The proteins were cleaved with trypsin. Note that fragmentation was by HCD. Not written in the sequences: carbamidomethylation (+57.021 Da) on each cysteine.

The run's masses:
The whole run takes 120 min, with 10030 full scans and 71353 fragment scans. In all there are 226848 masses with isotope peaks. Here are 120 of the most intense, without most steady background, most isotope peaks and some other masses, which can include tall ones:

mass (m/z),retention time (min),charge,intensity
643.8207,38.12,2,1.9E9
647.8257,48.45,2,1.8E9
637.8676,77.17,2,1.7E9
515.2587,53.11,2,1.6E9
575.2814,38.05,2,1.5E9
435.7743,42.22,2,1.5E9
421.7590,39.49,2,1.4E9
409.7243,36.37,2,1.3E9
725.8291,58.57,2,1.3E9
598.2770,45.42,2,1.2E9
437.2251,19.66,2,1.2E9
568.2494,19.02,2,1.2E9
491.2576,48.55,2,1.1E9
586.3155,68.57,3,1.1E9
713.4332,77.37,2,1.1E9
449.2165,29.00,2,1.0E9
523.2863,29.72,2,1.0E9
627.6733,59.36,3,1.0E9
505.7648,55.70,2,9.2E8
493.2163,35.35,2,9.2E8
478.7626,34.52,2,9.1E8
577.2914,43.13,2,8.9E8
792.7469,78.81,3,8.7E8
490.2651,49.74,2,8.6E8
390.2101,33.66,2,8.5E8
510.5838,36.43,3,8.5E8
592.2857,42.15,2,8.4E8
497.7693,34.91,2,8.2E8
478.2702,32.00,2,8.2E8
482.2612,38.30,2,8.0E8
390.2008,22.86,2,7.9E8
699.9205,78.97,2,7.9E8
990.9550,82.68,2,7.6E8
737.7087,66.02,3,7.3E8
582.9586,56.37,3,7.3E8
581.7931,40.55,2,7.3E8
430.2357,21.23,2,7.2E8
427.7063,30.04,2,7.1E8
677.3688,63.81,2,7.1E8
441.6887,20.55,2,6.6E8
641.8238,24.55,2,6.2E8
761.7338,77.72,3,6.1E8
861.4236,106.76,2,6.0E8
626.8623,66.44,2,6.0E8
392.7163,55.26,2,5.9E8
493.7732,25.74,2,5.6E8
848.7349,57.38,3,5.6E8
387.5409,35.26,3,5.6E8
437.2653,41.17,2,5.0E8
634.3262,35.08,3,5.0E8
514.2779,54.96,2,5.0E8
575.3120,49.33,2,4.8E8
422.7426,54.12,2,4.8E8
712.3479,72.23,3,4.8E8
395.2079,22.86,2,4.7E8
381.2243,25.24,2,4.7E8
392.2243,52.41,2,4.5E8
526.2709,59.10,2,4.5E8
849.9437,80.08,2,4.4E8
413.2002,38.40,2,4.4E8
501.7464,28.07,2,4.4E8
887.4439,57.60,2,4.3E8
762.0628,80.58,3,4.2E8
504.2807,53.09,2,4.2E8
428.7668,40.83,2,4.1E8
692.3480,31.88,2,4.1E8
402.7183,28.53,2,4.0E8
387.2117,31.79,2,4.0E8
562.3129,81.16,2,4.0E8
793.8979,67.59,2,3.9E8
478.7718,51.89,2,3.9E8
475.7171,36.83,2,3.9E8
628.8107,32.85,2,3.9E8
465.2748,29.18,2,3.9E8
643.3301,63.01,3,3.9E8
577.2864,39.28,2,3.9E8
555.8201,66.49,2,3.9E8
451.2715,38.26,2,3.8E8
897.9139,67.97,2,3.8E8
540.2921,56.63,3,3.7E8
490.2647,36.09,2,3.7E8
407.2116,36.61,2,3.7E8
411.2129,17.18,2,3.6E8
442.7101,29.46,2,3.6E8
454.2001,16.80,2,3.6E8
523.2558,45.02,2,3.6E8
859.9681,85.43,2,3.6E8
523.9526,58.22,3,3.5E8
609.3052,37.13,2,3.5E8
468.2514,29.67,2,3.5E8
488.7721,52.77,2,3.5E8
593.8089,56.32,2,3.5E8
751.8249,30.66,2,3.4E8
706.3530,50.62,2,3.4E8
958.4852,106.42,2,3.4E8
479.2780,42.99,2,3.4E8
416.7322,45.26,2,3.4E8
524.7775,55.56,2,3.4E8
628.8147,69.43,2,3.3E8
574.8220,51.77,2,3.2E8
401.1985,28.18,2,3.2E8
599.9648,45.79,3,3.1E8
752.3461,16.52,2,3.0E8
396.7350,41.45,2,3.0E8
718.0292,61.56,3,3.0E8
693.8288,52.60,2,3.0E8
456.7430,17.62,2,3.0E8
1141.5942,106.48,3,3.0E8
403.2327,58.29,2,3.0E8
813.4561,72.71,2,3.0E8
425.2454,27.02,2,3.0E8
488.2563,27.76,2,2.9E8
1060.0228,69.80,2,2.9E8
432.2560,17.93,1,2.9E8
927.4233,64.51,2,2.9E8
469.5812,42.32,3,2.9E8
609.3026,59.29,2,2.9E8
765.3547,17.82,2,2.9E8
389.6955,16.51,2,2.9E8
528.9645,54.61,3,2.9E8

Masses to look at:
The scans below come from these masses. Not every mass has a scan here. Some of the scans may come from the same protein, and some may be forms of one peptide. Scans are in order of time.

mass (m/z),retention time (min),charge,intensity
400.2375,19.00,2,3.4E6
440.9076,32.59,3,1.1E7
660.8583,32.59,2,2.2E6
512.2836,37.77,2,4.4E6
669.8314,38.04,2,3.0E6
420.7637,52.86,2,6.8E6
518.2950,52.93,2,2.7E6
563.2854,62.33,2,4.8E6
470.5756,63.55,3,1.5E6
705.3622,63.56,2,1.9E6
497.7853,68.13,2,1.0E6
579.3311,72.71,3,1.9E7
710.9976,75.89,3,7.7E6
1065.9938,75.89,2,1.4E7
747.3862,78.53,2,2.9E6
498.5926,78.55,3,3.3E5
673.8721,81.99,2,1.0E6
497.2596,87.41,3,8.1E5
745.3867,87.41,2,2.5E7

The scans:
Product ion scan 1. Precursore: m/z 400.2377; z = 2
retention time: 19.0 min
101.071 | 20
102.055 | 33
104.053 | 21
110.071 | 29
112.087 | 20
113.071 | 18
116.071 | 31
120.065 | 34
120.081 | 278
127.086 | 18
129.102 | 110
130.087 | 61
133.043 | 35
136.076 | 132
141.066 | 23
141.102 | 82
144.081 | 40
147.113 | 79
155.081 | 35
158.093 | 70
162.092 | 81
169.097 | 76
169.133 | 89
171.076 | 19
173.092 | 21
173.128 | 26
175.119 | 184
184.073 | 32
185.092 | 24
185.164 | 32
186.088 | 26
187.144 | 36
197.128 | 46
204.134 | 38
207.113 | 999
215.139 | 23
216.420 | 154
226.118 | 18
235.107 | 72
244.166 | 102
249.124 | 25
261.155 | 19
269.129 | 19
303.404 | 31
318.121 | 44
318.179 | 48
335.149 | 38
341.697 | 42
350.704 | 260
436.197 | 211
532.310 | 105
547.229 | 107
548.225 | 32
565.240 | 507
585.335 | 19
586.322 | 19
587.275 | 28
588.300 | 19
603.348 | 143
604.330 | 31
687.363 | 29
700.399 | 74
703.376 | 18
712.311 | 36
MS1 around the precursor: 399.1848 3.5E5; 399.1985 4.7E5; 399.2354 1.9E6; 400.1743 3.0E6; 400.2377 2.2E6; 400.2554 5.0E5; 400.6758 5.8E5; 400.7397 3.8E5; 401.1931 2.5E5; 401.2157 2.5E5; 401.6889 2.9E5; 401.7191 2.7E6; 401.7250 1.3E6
Peptide call: VPATINGK (confidence 0.99)
Peaks accounted for: 147.113 y1 +K, 204.134 y2 +G, 318.179 y3 +N, 532.310 y5 +TI, 603.348 y6 +A, 700.399 y7 +P, 350.704 y7++, 197.128 b2 +VP, 129.102 y1-H2O, 130.087 y1-NH3, 585.335 y6-H2O, 586.322 y6-NH3, 341.697 y7-H2O++, 169.133 a2

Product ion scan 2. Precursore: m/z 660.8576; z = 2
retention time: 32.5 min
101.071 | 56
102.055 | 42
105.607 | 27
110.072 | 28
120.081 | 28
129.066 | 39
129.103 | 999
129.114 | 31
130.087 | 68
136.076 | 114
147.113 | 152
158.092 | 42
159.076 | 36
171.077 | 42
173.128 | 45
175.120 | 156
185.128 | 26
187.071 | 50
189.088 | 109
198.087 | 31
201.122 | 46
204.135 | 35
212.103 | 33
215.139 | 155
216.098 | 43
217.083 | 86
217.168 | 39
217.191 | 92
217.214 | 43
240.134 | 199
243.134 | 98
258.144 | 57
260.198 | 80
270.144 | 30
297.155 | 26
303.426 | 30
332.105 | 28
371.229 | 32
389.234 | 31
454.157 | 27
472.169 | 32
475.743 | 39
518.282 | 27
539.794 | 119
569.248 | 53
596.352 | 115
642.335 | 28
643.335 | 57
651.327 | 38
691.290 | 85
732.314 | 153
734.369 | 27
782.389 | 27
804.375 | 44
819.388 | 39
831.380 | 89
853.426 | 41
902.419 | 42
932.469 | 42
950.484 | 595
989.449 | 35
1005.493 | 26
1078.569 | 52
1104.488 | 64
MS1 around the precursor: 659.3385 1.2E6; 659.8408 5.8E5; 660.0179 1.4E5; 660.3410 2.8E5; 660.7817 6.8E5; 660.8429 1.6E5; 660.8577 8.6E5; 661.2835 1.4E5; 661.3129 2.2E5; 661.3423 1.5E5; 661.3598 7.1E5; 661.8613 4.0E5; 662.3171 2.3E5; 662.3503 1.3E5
Peptide call: LEKPATYEQ(deam)IK (confidence 0.99)
Peaks accounted for: 147.113 y1 +K, 260.198 y2 +I, 389.234 y3 +Q(deam), 518.282 y4 +E, 782.389 y6 +TY, 853.426 y7 +A, 950.484 y8 +P, 475.743 y8++, 1078.569 y9 +K, 539.794 y9++, 243.134 b2 +LE, 371.229 b3 +K, 932.469 b8, 129.103 y1-H2O, 130.087 y1-NH3, 215.139 a2, 270.144 int(PAT), 691.290 int(PATYEQ(deam)), 102.055 Imm-E, 136.076 Imm-Y

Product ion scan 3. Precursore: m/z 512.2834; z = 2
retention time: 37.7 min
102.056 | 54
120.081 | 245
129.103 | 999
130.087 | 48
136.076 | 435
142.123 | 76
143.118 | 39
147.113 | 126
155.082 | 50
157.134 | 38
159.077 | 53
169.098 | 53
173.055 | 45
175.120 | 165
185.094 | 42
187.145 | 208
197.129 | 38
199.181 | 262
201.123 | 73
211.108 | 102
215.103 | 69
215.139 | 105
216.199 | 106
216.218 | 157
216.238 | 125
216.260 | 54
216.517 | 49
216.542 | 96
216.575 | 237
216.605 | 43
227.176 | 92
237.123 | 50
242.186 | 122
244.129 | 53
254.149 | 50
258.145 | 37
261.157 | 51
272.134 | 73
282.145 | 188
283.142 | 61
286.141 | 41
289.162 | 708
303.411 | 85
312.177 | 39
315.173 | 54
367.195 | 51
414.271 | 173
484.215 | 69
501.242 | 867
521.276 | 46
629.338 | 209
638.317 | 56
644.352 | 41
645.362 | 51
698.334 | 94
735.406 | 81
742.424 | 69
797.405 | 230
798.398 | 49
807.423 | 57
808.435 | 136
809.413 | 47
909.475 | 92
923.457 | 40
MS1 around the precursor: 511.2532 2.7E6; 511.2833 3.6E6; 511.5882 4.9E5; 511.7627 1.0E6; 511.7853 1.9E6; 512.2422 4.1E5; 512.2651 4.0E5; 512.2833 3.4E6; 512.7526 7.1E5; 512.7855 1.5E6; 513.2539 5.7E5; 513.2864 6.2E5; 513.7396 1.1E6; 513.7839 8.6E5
Peptide call: LN(-nh3)ALKPDNR (confidence 0.70)
Peaks accounted for: 175.120 y1 +R, 289.162 y2 +N, 501.242 y4 +PD, 629.338 y5 +K, 315.173 y5++, 742.424 y6 +L, 211.108 b2 +LN(-nh3), 282.145 b3 +A, 735.406 b7, 272.134 y2-NH3, 484.215 y4-NH3, 254.149 a3

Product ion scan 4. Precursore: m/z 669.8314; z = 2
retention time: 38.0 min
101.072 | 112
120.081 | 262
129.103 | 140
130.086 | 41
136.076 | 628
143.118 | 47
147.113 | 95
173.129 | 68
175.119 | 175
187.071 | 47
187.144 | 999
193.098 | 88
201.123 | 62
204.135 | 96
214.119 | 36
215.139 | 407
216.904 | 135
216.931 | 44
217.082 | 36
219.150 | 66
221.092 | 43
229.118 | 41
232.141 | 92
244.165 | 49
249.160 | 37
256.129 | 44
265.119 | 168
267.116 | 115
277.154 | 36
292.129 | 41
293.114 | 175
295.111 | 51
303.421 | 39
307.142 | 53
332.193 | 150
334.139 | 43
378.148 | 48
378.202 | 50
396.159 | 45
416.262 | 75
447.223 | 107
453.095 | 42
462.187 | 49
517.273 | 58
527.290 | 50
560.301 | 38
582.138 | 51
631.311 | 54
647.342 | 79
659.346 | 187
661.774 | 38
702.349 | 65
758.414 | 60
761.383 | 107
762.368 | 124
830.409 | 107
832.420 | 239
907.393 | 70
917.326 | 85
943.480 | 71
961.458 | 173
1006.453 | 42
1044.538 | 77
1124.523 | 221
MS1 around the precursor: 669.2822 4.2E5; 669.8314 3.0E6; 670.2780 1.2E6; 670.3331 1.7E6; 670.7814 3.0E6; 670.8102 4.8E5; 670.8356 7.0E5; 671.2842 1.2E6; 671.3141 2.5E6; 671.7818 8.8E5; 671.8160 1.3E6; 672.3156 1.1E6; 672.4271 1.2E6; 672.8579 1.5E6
Peptide call: MYTIQANPSGTR (confidence 0.99)
Peaks accounted for: 175.119 y1 +R, 517.273 y5, 631.311 y6 +N, 702.349 y7 +A, 830.409 y8 +Q, 943.480 y9 +I, 1044.538 y10 +T, 295.111 b2 +MY, 396.159 b3 +T, 1006.453 b9, 378.148 b3-H2O, 267.116 a2, 378.202 int(YTI), 101.072 Imm-Q, 136.076 Imm-Y

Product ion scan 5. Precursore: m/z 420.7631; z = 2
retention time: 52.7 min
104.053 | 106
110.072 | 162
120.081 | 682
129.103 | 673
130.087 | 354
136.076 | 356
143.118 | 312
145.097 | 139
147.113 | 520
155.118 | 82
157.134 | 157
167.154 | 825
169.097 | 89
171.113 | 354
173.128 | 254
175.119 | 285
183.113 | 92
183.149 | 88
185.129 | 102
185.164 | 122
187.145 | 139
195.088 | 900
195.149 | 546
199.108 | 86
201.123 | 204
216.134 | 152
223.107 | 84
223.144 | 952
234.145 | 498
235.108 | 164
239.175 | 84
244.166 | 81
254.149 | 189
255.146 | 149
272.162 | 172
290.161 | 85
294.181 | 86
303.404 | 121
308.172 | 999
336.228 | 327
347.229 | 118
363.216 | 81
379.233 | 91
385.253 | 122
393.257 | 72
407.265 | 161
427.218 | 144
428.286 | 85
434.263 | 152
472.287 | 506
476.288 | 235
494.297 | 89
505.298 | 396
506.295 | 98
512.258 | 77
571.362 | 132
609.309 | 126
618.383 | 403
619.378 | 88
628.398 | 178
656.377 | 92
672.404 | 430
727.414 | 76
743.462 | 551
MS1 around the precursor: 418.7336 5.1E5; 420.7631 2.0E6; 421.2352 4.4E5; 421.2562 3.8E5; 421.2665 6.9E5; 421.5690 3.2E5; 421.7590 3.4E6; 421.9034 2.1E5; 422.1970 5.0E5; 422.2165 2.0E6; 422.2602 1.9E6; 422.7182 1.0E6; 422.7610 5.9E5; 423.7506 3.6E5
Peptide call: PIVPSSIK (confidence 0.55)
Peaks accounted for: 147.113 y1 +K, 347.229 y3 +SI, 434.263 y4 +S, 743.462 y7 +IVP, 407.265 b4, 494.297 b5 +S, 129.103 y1-H2O, 130.087 y1-NH3, 476.288 b5-H2O, 183.149 a2

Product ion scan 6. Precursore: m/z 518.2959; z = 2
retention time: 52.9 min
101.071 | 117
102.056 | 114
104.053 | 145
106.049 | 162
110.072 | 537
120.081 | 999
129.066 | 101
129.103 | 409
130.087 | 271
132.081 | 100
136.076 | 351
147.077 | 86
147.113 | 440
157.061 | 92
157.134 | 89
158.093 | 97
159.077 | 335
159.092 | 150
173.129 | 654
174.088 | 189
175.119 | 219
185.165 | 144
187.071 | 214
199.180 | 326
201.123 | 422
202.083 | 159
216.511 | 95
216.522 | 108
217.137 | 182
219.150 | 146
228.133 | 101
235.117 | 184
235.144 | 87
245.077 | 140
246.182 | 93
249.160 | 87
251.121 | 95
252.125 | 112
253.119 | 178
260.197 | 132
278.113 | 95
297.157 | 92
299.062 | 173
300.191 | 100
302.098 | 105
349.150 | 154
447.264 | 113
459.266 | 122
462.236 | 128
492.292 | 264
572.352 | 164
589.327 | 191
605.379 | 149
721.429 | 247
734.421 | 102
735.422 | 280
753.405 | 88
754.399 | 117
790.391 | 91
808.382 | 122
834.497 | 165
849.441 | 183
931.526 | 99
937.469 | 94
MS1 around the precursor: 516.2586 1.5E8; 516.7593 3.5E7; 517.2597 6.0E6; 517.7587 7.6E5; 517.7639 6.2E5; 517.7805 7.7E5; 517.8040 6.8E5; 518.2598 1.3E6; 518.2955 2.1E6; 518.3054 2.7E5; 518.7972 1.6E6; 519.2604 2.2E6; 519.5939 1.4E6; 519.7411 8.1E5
Peptide call: NSINYALLK (confidence 0.98)
Peaks accounted for: 147.113 y1 +K, 260.197 y2 +L, 721.429 y6, 834.497 y7 +I, 202.083 b2 +NS, 129.103 y1-H2O, 130.087 y1-NH3, 297.157 b3-H2O, 174.088 a2, 136.076 Imm-Y

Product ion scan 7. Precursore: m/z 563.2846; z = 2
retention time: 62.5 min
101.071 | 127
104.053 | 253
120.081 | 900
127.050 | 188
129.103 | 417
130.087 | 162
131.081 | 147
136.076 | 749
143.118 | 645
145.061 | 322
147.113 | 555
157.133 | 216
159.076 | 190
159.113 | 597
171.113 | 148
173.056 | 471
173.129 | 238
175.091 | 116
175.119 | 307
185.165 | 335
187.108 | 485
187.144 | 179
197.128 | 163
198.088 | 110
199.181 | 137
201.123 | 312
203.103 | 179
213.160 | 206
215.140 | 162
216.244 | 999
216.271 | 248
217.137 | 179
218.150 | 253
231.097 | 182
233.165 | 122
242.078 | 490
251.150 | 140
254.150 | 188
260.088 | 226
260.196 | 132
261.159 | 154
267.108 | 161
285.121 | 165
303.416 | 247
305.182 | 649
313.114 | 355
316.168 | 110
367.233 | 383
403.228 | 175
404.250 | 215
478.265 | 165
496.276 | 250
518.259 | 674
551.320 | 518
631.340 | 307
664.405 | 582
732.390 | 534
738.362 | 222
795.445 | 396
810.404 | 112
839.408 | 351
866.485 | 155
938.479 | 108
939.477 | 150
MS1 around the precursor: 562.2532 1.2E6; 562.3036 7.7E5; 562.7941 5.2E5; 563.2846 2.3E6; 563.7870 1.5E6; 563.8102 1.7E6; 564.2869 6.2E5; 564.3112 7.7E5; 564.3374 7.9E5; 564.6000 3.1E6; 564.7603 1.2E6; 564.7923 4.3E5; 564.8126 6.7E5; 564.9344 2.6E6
Peptide call: N(deam)GSAMLFVSAK (confidence 0.99)
Peaks accounted for: 147.113 y1 +K, 218.150 y2 +A, 305.182 y3 +S, 404.250 y4 +V, 551.320 y5 +F, 664.405 y6 +L, 795.445 y7 +M, 866.485 y8 +A, 173.056 b2 +N(deam)G, 260.088 b3 +S, 129.103 y1-H2O, 130.087 y1-NH3, 201.123 y2-NH3, 242.078 b3-H2O, 313.114 b4-H2O, 145.061 a2, 316.168 int(AML), 104.053 Imm-M, 120.081 Imm-F

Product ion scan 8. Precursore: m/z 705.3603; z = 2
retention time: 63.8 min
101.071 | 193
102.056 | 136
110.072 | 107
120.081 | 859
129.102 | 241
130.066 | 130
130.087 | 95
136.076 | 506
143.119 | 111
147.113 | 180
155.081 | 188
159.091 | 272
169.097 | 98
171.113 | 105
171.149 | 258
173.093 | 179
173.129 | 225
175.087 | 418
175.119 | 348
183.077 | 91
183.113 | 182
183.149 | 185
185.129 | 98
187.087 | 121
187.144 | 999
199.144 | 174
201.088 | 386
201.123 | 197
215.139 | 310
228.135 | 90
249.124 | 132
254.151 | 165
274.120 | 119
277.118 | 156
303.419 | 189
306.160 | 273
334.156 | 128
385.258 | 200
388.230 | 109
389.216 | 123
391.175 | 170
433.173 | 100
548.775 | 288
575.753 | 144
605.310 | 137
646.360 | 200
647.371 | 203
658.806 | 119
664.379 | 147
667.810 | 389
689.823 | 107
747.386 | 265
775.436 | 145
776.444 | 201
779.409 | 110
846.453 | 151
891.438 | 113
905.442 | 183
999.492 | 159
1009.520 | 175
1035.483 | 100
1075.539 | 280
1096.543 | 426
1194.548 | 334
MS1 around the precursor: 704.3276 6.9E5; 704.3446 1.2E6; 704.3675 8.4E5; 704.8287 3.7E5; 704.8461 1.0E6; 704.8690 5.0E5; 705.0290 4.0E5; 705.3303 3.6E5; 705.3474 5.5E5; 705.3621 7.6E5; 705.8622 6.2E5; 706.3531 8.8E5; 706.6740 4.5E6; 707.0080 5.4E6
Peptide call: EALPGYDYIGVGR (confidence 0.99)
Peaks accounted for: 175.119 y1 +R, 388.230 y4 +GVG, 664.379 y6 +YI, 779.409 y7 +D, 999.492 y9 +GY, 1096.543 y10 +P, 548.775 y10++, 201.088 b2 +EA, 183.077 b2-H2O, 102.056 a1, 173.093 a2, 433.173 int(PGYD), 136.076 Imm-Y

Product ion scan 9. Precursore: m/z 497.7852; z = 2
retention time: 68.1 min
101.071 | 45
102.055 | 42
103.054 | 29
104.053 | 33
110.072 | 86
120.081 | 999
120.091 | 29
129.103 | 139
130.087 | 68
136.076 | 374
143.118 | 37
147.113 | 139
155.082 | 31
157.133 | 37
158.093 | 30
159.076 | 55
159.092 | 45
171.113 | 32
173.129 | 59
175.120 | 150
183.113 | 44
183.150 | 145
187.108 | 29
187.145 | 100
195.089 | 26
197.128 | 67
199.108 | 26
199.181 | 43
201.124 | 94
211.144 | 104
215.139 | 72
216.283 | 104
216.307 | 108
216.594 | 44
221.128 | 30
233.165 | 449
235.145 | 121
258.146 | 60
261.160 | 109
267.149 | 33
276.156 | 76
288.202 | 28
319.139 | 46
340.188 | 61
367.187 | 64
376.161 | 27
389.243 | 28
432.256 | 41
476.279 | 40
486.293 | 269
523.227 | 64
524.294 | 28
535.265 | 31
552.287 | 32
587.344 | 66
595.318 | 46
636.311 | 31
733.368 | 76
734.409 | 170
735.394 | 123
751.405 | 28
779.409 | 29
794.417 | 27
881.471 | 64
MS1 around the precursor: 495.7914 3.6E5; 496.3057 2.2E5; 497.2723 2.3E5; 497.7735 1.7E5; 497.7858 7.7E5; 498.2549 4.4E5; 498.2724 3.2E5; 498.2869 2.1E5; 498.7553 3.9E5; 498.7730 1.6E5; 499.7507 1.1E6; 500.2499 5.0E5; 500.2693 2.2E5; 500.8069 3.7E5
Peptide call: LFFTPIEK (confidence 0.99)
Peaks accounted for: 147.113 y1 +K, 276.156 y2 +E, 389.243 y3 +I, 486.293 y4 +P, 587.344 y5 +T, 734.409 y6 +F, 881.471 y7 +F, 261.160 b2 +LF, 129.103 y1-H2O, 130.087 y1-NH3, 258.146 y2-H2O, 233.165 a2, 171.113 int(TP-CO), 183.150 int(PI-CO), 199.108 int(TP), 211.144 int(PI), 340.188 int(PIE), 102.055 Imm-E, 120.081 Imm-F

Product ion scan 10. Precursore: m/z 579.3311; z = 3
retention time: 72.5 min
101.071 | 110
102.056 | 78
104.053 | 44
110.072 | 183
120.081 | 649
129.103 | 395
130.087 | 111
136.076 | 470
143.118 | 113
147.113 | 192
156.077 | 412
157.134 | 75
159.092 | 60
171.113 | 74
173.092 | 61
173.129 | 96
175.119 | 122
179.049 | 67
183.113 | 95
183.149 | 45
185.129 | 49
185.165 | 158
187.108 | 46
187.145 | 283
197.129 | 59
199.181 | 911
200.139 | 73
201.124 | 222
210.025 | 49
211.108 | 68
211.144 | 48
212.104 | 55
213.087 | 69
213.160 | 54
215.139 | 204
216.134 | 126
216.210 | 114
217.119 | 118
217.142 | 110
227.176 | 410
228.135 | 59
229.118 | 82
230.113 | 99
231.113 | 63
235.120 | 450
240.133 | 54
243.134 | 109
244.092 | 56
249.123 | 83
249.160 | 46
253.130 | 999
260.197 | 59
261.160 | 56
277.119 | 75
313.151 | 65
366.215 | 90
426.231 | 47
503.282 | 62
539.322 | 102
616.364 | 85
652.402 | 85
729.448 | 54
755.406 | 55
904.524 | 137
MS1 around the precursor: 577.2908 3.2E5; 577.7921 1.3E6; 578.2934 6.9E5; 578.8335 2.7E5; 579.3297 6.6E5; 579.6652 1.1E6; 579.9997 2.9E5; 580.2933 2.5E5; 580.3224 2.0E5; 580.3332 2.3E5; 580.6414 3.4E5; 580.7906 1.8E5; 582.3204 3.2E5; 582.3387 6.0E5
Peptide call: ILEFNSKPNTLLLPH (confidence 0.80)
Peaks accounted for: 156.077 y1 +H, 253.130 y2 +P, 366.215 y3 +L, 904.524 y8, 755.406 y13++, 227.176 b2 +IL, 503.282 b4 +EF, 235.120 y2-H2O, 199.181 a2, 183.149 int(LP-CO), 187.145 int(TL-CO), 197.129 int(TL-H2O), 211.144 int(LP), 212.104 int(PN), 215.139 int(TL), 216.134 int(SK), 243.134 int(LE), 249.123 int(EF-CO), 277.119 int(EF), 313.151 int(PNT), 539.322 int(PNTLL), 652.402 int(PNTLLL), 102.056 Imm-E, 110.072 Imm-H, 120.081 Imm-F

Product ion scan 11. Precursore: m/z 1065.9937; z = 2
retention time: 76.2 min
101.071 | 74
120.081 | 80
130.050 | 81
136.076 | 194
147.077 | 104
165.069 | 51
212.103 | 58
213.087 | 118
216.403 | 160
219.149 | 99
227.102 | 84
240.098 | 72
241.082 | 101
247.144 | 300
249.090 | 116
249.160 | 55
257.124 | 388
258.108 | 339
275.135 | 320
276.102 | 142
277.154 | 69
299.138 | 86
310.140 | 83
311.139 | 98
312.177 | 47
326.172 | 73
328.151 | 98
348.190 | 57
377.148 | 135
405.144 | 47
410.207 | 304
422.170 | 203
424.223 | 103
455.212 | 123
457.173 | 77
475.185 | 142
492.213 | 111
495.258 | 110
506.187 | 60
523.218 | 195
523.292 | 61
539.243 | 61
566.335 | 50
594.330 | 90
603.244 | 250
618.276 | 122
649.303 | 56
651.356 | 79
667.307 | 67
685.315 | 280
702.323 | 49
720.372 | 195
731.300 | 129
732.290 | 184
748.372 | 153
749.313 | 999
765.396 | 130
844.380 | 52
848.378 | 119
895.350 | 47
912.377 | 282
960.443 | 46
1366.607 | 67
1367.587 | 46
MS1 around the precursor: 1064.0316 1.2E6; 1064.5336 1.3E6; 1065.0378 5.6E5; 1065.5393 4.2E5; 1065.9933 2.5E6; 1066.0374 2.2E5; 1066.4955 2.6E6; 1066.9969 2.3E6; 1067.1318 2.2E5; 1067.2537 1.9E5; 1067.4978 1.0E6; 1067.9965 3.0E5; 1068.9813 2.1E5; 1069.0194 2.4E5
Peptide call: VFYLAGNPDIEYPETM(ox)QQ (confidence 0.99)
Peaks accounted for: 147.077 y1 +Q, 275.135 y2 +Q, 422.170 y3 +M(ox), 523.218 y4 +T, 749.313 y6 +PE, 912.377 y7 +Y, 247.144 b2 +VF, 410.207 b3 +Y, 523.292 b4 +L, 594.330 b5 +A, 651.356 b6 +G, 765.396 b7 +N, 130.050 y1-NH3, 257.124 y2-H2O, 258.108 y2-NH3, 405.144 y3-NH3, 506.187 y4-NH3, 685.315 y6-CH4SO, 731.300 y6-H2O, 732.290 y6-NH3, 848.378 y7-CH4SO, 895.350 y7-NH3, 748.372 b7-NH3, 960.443 b9-NH3, 219.149 a2, 566.335 a5, 212.103 int(NP), 213.087 int(PD), 227.102 int(PE), 249.090 int(TM(ox)), 249.160 int(YL-CO), 276.102 int(M(ox)Q), 277.154 int(YL), 310.140 int(PET-H2O), 311.139 int(FY), 326.172 int(PDI), 328.151 int(PET), 348.190 int(YLA), 377.148 int(TM(ox)Q), 424.223 int(FYL), 455.212 int(PDIE), 475.185 int(PETM(ox)), 495.258 int(FYLA), 603.244 int(PETM(ox)Q), 618.276 int(PDIEY), 101.071 Imm-Q, 120.081 Imm-F, 136.076 Imm-Y

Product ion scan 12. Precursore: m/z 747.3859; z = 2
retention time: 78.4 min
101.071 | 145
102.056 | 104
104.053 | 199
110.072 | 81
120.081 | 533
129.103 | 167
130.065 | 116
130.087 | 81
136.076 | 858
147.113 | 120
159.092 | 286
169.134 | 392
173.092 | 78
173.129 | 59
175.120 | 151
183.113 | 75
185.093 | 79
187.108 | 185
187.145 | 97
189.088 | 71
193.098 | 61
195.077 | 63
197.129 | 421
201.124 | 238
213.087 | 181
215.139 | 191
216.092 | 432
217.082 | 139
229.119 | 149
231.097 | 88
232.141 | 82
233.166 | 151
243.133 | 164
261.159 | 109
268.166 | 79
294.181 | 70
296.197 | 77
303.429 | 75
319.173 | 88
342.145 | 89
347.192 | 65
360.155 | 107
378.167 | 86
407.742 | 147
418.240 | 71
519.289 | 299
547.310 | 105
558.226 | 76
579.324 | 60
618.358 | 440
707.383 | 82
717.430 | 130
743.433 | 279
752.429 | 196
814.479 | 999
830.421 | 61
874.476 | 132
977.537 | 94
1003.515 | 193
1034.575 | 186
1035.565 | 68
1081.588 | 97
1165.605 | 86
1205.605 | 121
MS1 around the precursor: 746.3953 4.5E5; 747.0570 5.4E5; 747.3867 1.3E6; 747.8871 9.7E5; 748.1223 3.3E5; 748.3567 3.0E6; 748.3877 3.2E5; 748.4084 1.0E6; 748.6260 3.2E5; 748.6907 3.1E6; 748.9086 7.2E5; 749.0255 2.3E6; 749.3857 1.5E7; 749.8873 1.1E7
Peptide call: SEQTDLLQALYGR (confidence 0.90)
Peaks accounted for: 175.120 y1 +R, 232.141 y2 +G, 579.324 y5 +ALY, 707.383 y6 +Q, 217.082 b2 +SE, 189.088 a2, 101.071 Imm-Q, 102.056 Imm-E, 136.076 Imm-Y
Likely co-fragmented peptide: EVMDTWTSQMGYPVVTVSGR, charge 3, m/z 748.36; its peaks: 229.119 b2, 319.173 y3, 418.240 y4, 519.289 y5, 618.358 y6, 814.479 y8, 977.537 y9, 1165.605 y11

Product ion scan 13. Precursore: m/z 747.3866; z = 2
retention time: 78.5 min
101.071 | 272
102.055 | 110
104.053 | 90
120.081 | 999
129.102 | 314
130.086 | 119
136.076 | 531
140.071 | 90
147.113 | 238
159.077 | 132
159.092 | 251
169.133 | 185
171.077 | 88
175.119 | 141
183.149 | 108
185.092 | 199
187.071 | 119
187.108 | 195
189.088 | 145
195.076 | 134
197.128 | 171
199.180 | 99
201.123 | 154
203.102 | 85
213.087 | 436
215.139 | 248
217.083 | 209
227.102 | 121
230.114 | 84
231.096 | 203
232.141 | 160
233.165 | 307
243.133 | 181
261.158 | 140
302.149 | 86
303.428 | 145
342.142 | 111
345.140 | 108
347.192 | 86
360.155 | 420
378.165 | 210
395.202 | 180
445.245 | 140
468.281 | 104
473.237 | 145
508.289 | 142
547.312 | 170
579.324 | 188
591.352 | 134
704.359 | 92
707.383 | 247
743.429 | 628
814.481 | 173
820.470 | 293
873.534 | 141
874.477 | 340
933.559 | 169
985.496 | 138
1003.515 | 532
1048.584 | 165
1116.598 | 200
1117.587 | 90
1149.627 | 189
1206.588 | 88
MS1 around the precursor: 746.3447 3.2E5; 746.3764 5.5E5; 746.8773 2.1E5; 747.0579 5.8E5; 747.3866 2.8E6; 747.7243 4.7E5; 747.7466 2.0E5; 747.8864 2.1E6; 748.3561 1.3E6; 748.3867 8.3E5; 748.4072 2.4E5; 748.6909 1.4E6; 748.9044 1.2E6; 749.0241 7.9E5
Same precursor as scan 12 and at about the same time. Recurring here: that scan's b2, y1, y2, y5 and y6.
Peptide call: SEQTDLLQALYGR (confidence 0.99)
Peaks accounted for: 175.119 y1 +R, 232.141 y2 +G, 395.202 y3 +Y, 508.289 y4 +L, 579.324 y5 +A, 707.383 y6 +Q, 820.470 y7 +L, 933.559 y8 +L, 1048.584 y9 +D, 1149.627 y10 +T, 217.083 b2 +SE, 345.140 b3 +Q, 189.088 a2, 101.071 Imm-Q, 102.055 Imm-E, 136.076 Imm-Y

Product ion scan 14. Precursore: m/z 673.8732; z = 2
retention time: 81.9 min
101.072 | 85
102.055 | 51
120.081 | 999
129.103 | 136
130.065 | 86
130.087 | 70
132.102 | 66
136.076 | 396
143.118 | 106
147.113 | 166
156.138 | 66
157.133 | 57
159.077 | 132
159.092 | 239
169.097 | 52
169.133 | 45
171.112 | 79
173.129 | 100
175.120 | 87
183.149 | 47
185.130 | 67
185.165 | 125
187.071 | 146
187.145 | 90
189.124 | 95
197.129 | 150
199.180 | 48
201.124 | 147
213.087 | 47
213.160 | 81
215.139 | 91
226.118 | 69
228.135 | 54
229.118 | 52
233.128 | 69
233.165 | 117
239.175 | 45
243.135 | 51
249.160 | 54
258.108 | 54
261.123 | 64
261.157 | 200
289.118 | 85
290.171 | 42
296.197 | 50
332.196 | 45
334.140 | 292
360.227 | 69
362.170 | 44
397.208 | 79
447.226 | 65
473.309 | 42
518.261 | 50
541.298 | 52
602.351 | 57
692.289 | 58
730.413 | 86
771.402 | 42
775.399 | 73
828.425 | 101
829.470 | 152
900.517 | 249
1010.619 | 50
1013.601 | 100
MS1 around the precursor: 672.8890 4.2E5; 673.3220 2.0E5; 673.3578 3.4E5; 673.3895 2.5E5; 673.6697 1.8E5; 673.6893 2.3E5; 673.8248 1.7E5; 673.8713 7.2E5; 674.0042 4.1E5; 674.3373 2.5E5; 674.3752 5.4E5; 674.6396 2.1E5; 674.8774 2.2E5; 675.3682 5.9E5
Peptide call: DAFLAVQELVNK (confidence 0.99)
Peaks accounted for: 147.113 y1 +K, 261.157 y2 +N, 360.227 y3 +V, 473.309 y4 +L, 602.351 y5 +E, 730.413 y6 +Q, 829.470 y7 +V, 900.517 y8 +A, 1013.601 y9 +L, 187.071 b2 +DA, 334.140 b3 +F, 447.226 b4 +L, 518.261 b5 +A, 129.103 y1-H2O, 130.087 y1-NH3, 159.077 a2, 143.118 int(AV-CO), 157.133 int(LA-CO), 171.112 int(AV), 185.130 int(LA), 185.165 int(LV-CO), 213.160 int(LV), 215.139 int(EL-CO), 228.135 int(VQ), 243.135 int(EL), 258.108 int(QE), 332.196 int(AFL), 101.072 Imm-Q, 102.055 Imm-E, 120.081 Imm-F

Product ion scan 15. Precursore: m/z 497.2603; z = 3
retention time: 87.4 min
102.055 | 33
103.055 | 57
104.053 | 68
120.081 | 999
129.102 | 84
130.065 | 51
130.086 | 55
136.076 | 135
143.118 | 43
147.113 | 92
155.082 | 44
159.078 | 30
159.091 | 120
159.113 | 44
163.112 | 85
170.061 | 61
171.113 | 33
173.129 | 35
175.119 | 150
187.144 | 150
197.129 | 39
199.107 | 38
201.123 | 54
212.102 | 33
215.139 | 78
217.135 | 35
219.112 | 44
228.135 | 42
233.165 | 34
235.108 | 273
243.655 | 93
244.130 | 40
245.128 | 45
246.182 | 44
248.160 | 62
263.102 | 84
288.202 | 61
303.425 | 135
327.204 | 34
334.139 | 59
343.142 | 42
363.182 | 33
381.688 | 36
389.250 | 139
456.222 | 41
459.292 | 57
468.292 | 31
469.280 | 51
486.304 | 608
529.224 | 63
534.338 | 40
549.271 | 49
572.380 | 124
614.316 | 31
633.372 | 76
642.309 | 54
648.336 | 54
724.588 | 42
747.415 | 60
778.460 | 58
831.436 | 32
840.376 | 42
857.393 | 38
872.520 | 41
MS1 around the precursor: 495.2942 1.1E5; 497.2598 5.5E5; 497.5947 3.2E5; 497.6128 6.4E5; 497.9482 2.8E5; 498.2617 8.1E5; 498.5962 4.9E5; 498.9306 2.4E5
Peptide call: WPGGMLTNFPTIR (confidence 0.99)
Peaks accounted for: 175.119 y1 +R, 288.202 y2 +I, 389.250 y3 +T, 486.304 y4 +P, 243.655 y4++, 633.372 y5 +F, 747.415 y6 +N, 529.224 b5, 642.309 b6 +L, 857.393 b8 +TN, 468.292 y4-H2O, 469.280 y4-NH3, 831.436 y7-NH3, 840.376 b8-NH3, 614.316 a6, 155.082 int(PG), 171.113 int(PT-CO), 187.144 int(LT-CO), 197.129 int(LT-H2O), 199.107 int(PT), 212.102 int(PGG), 215.139 int(LT), 217.135 int(FP-CO), 245.128 int(FP), 343.142 int(PGGM), 104.053 Imm-M, 120.081 Imm-F, 159.091 Imm-W

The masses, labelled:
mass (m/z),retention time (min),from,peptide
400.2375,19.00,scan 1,VPATINGK
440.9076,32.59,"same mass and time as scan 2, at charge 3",LEKPATYEQ(deam)IK
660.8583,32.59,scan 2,LEKPATYEQ(deam)IK
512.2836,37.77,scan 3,LN(-nh3)ALKPDNR (uncertain)
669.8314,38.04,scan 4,MYTIQANPSGTR
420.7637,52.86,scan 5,PIVPSSIK (uncertain)
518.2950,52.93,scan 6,NSINYALLK
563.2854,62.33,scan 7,N(deam)GSAMLFVSAK
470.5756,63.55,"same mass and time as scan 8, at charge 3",EALPGYDYIGVGR
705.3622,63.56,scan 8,EALPGYDYIGVGR
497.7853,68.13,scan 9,LFFTPIEK
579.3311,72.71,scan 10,ILEFNSKPNTLLLPH (uncertain)
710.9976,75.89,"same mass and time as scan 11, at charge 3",VFYLAGNPDIEYPETM(ox)QQ
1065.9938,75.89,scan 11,VFYLAGNPDIEYPETM(ox)QQ
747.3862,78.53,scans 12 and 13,SEQTDLLQALYGR
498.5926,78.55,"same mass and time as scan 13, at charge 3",SEQTDLLQALYGR
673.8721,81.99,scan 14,DAFLAVQELVNK
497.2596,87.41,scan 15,WPGGMLTNFPTIR
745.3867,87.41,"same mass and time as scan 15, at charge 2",WPGGMLTNFPTIR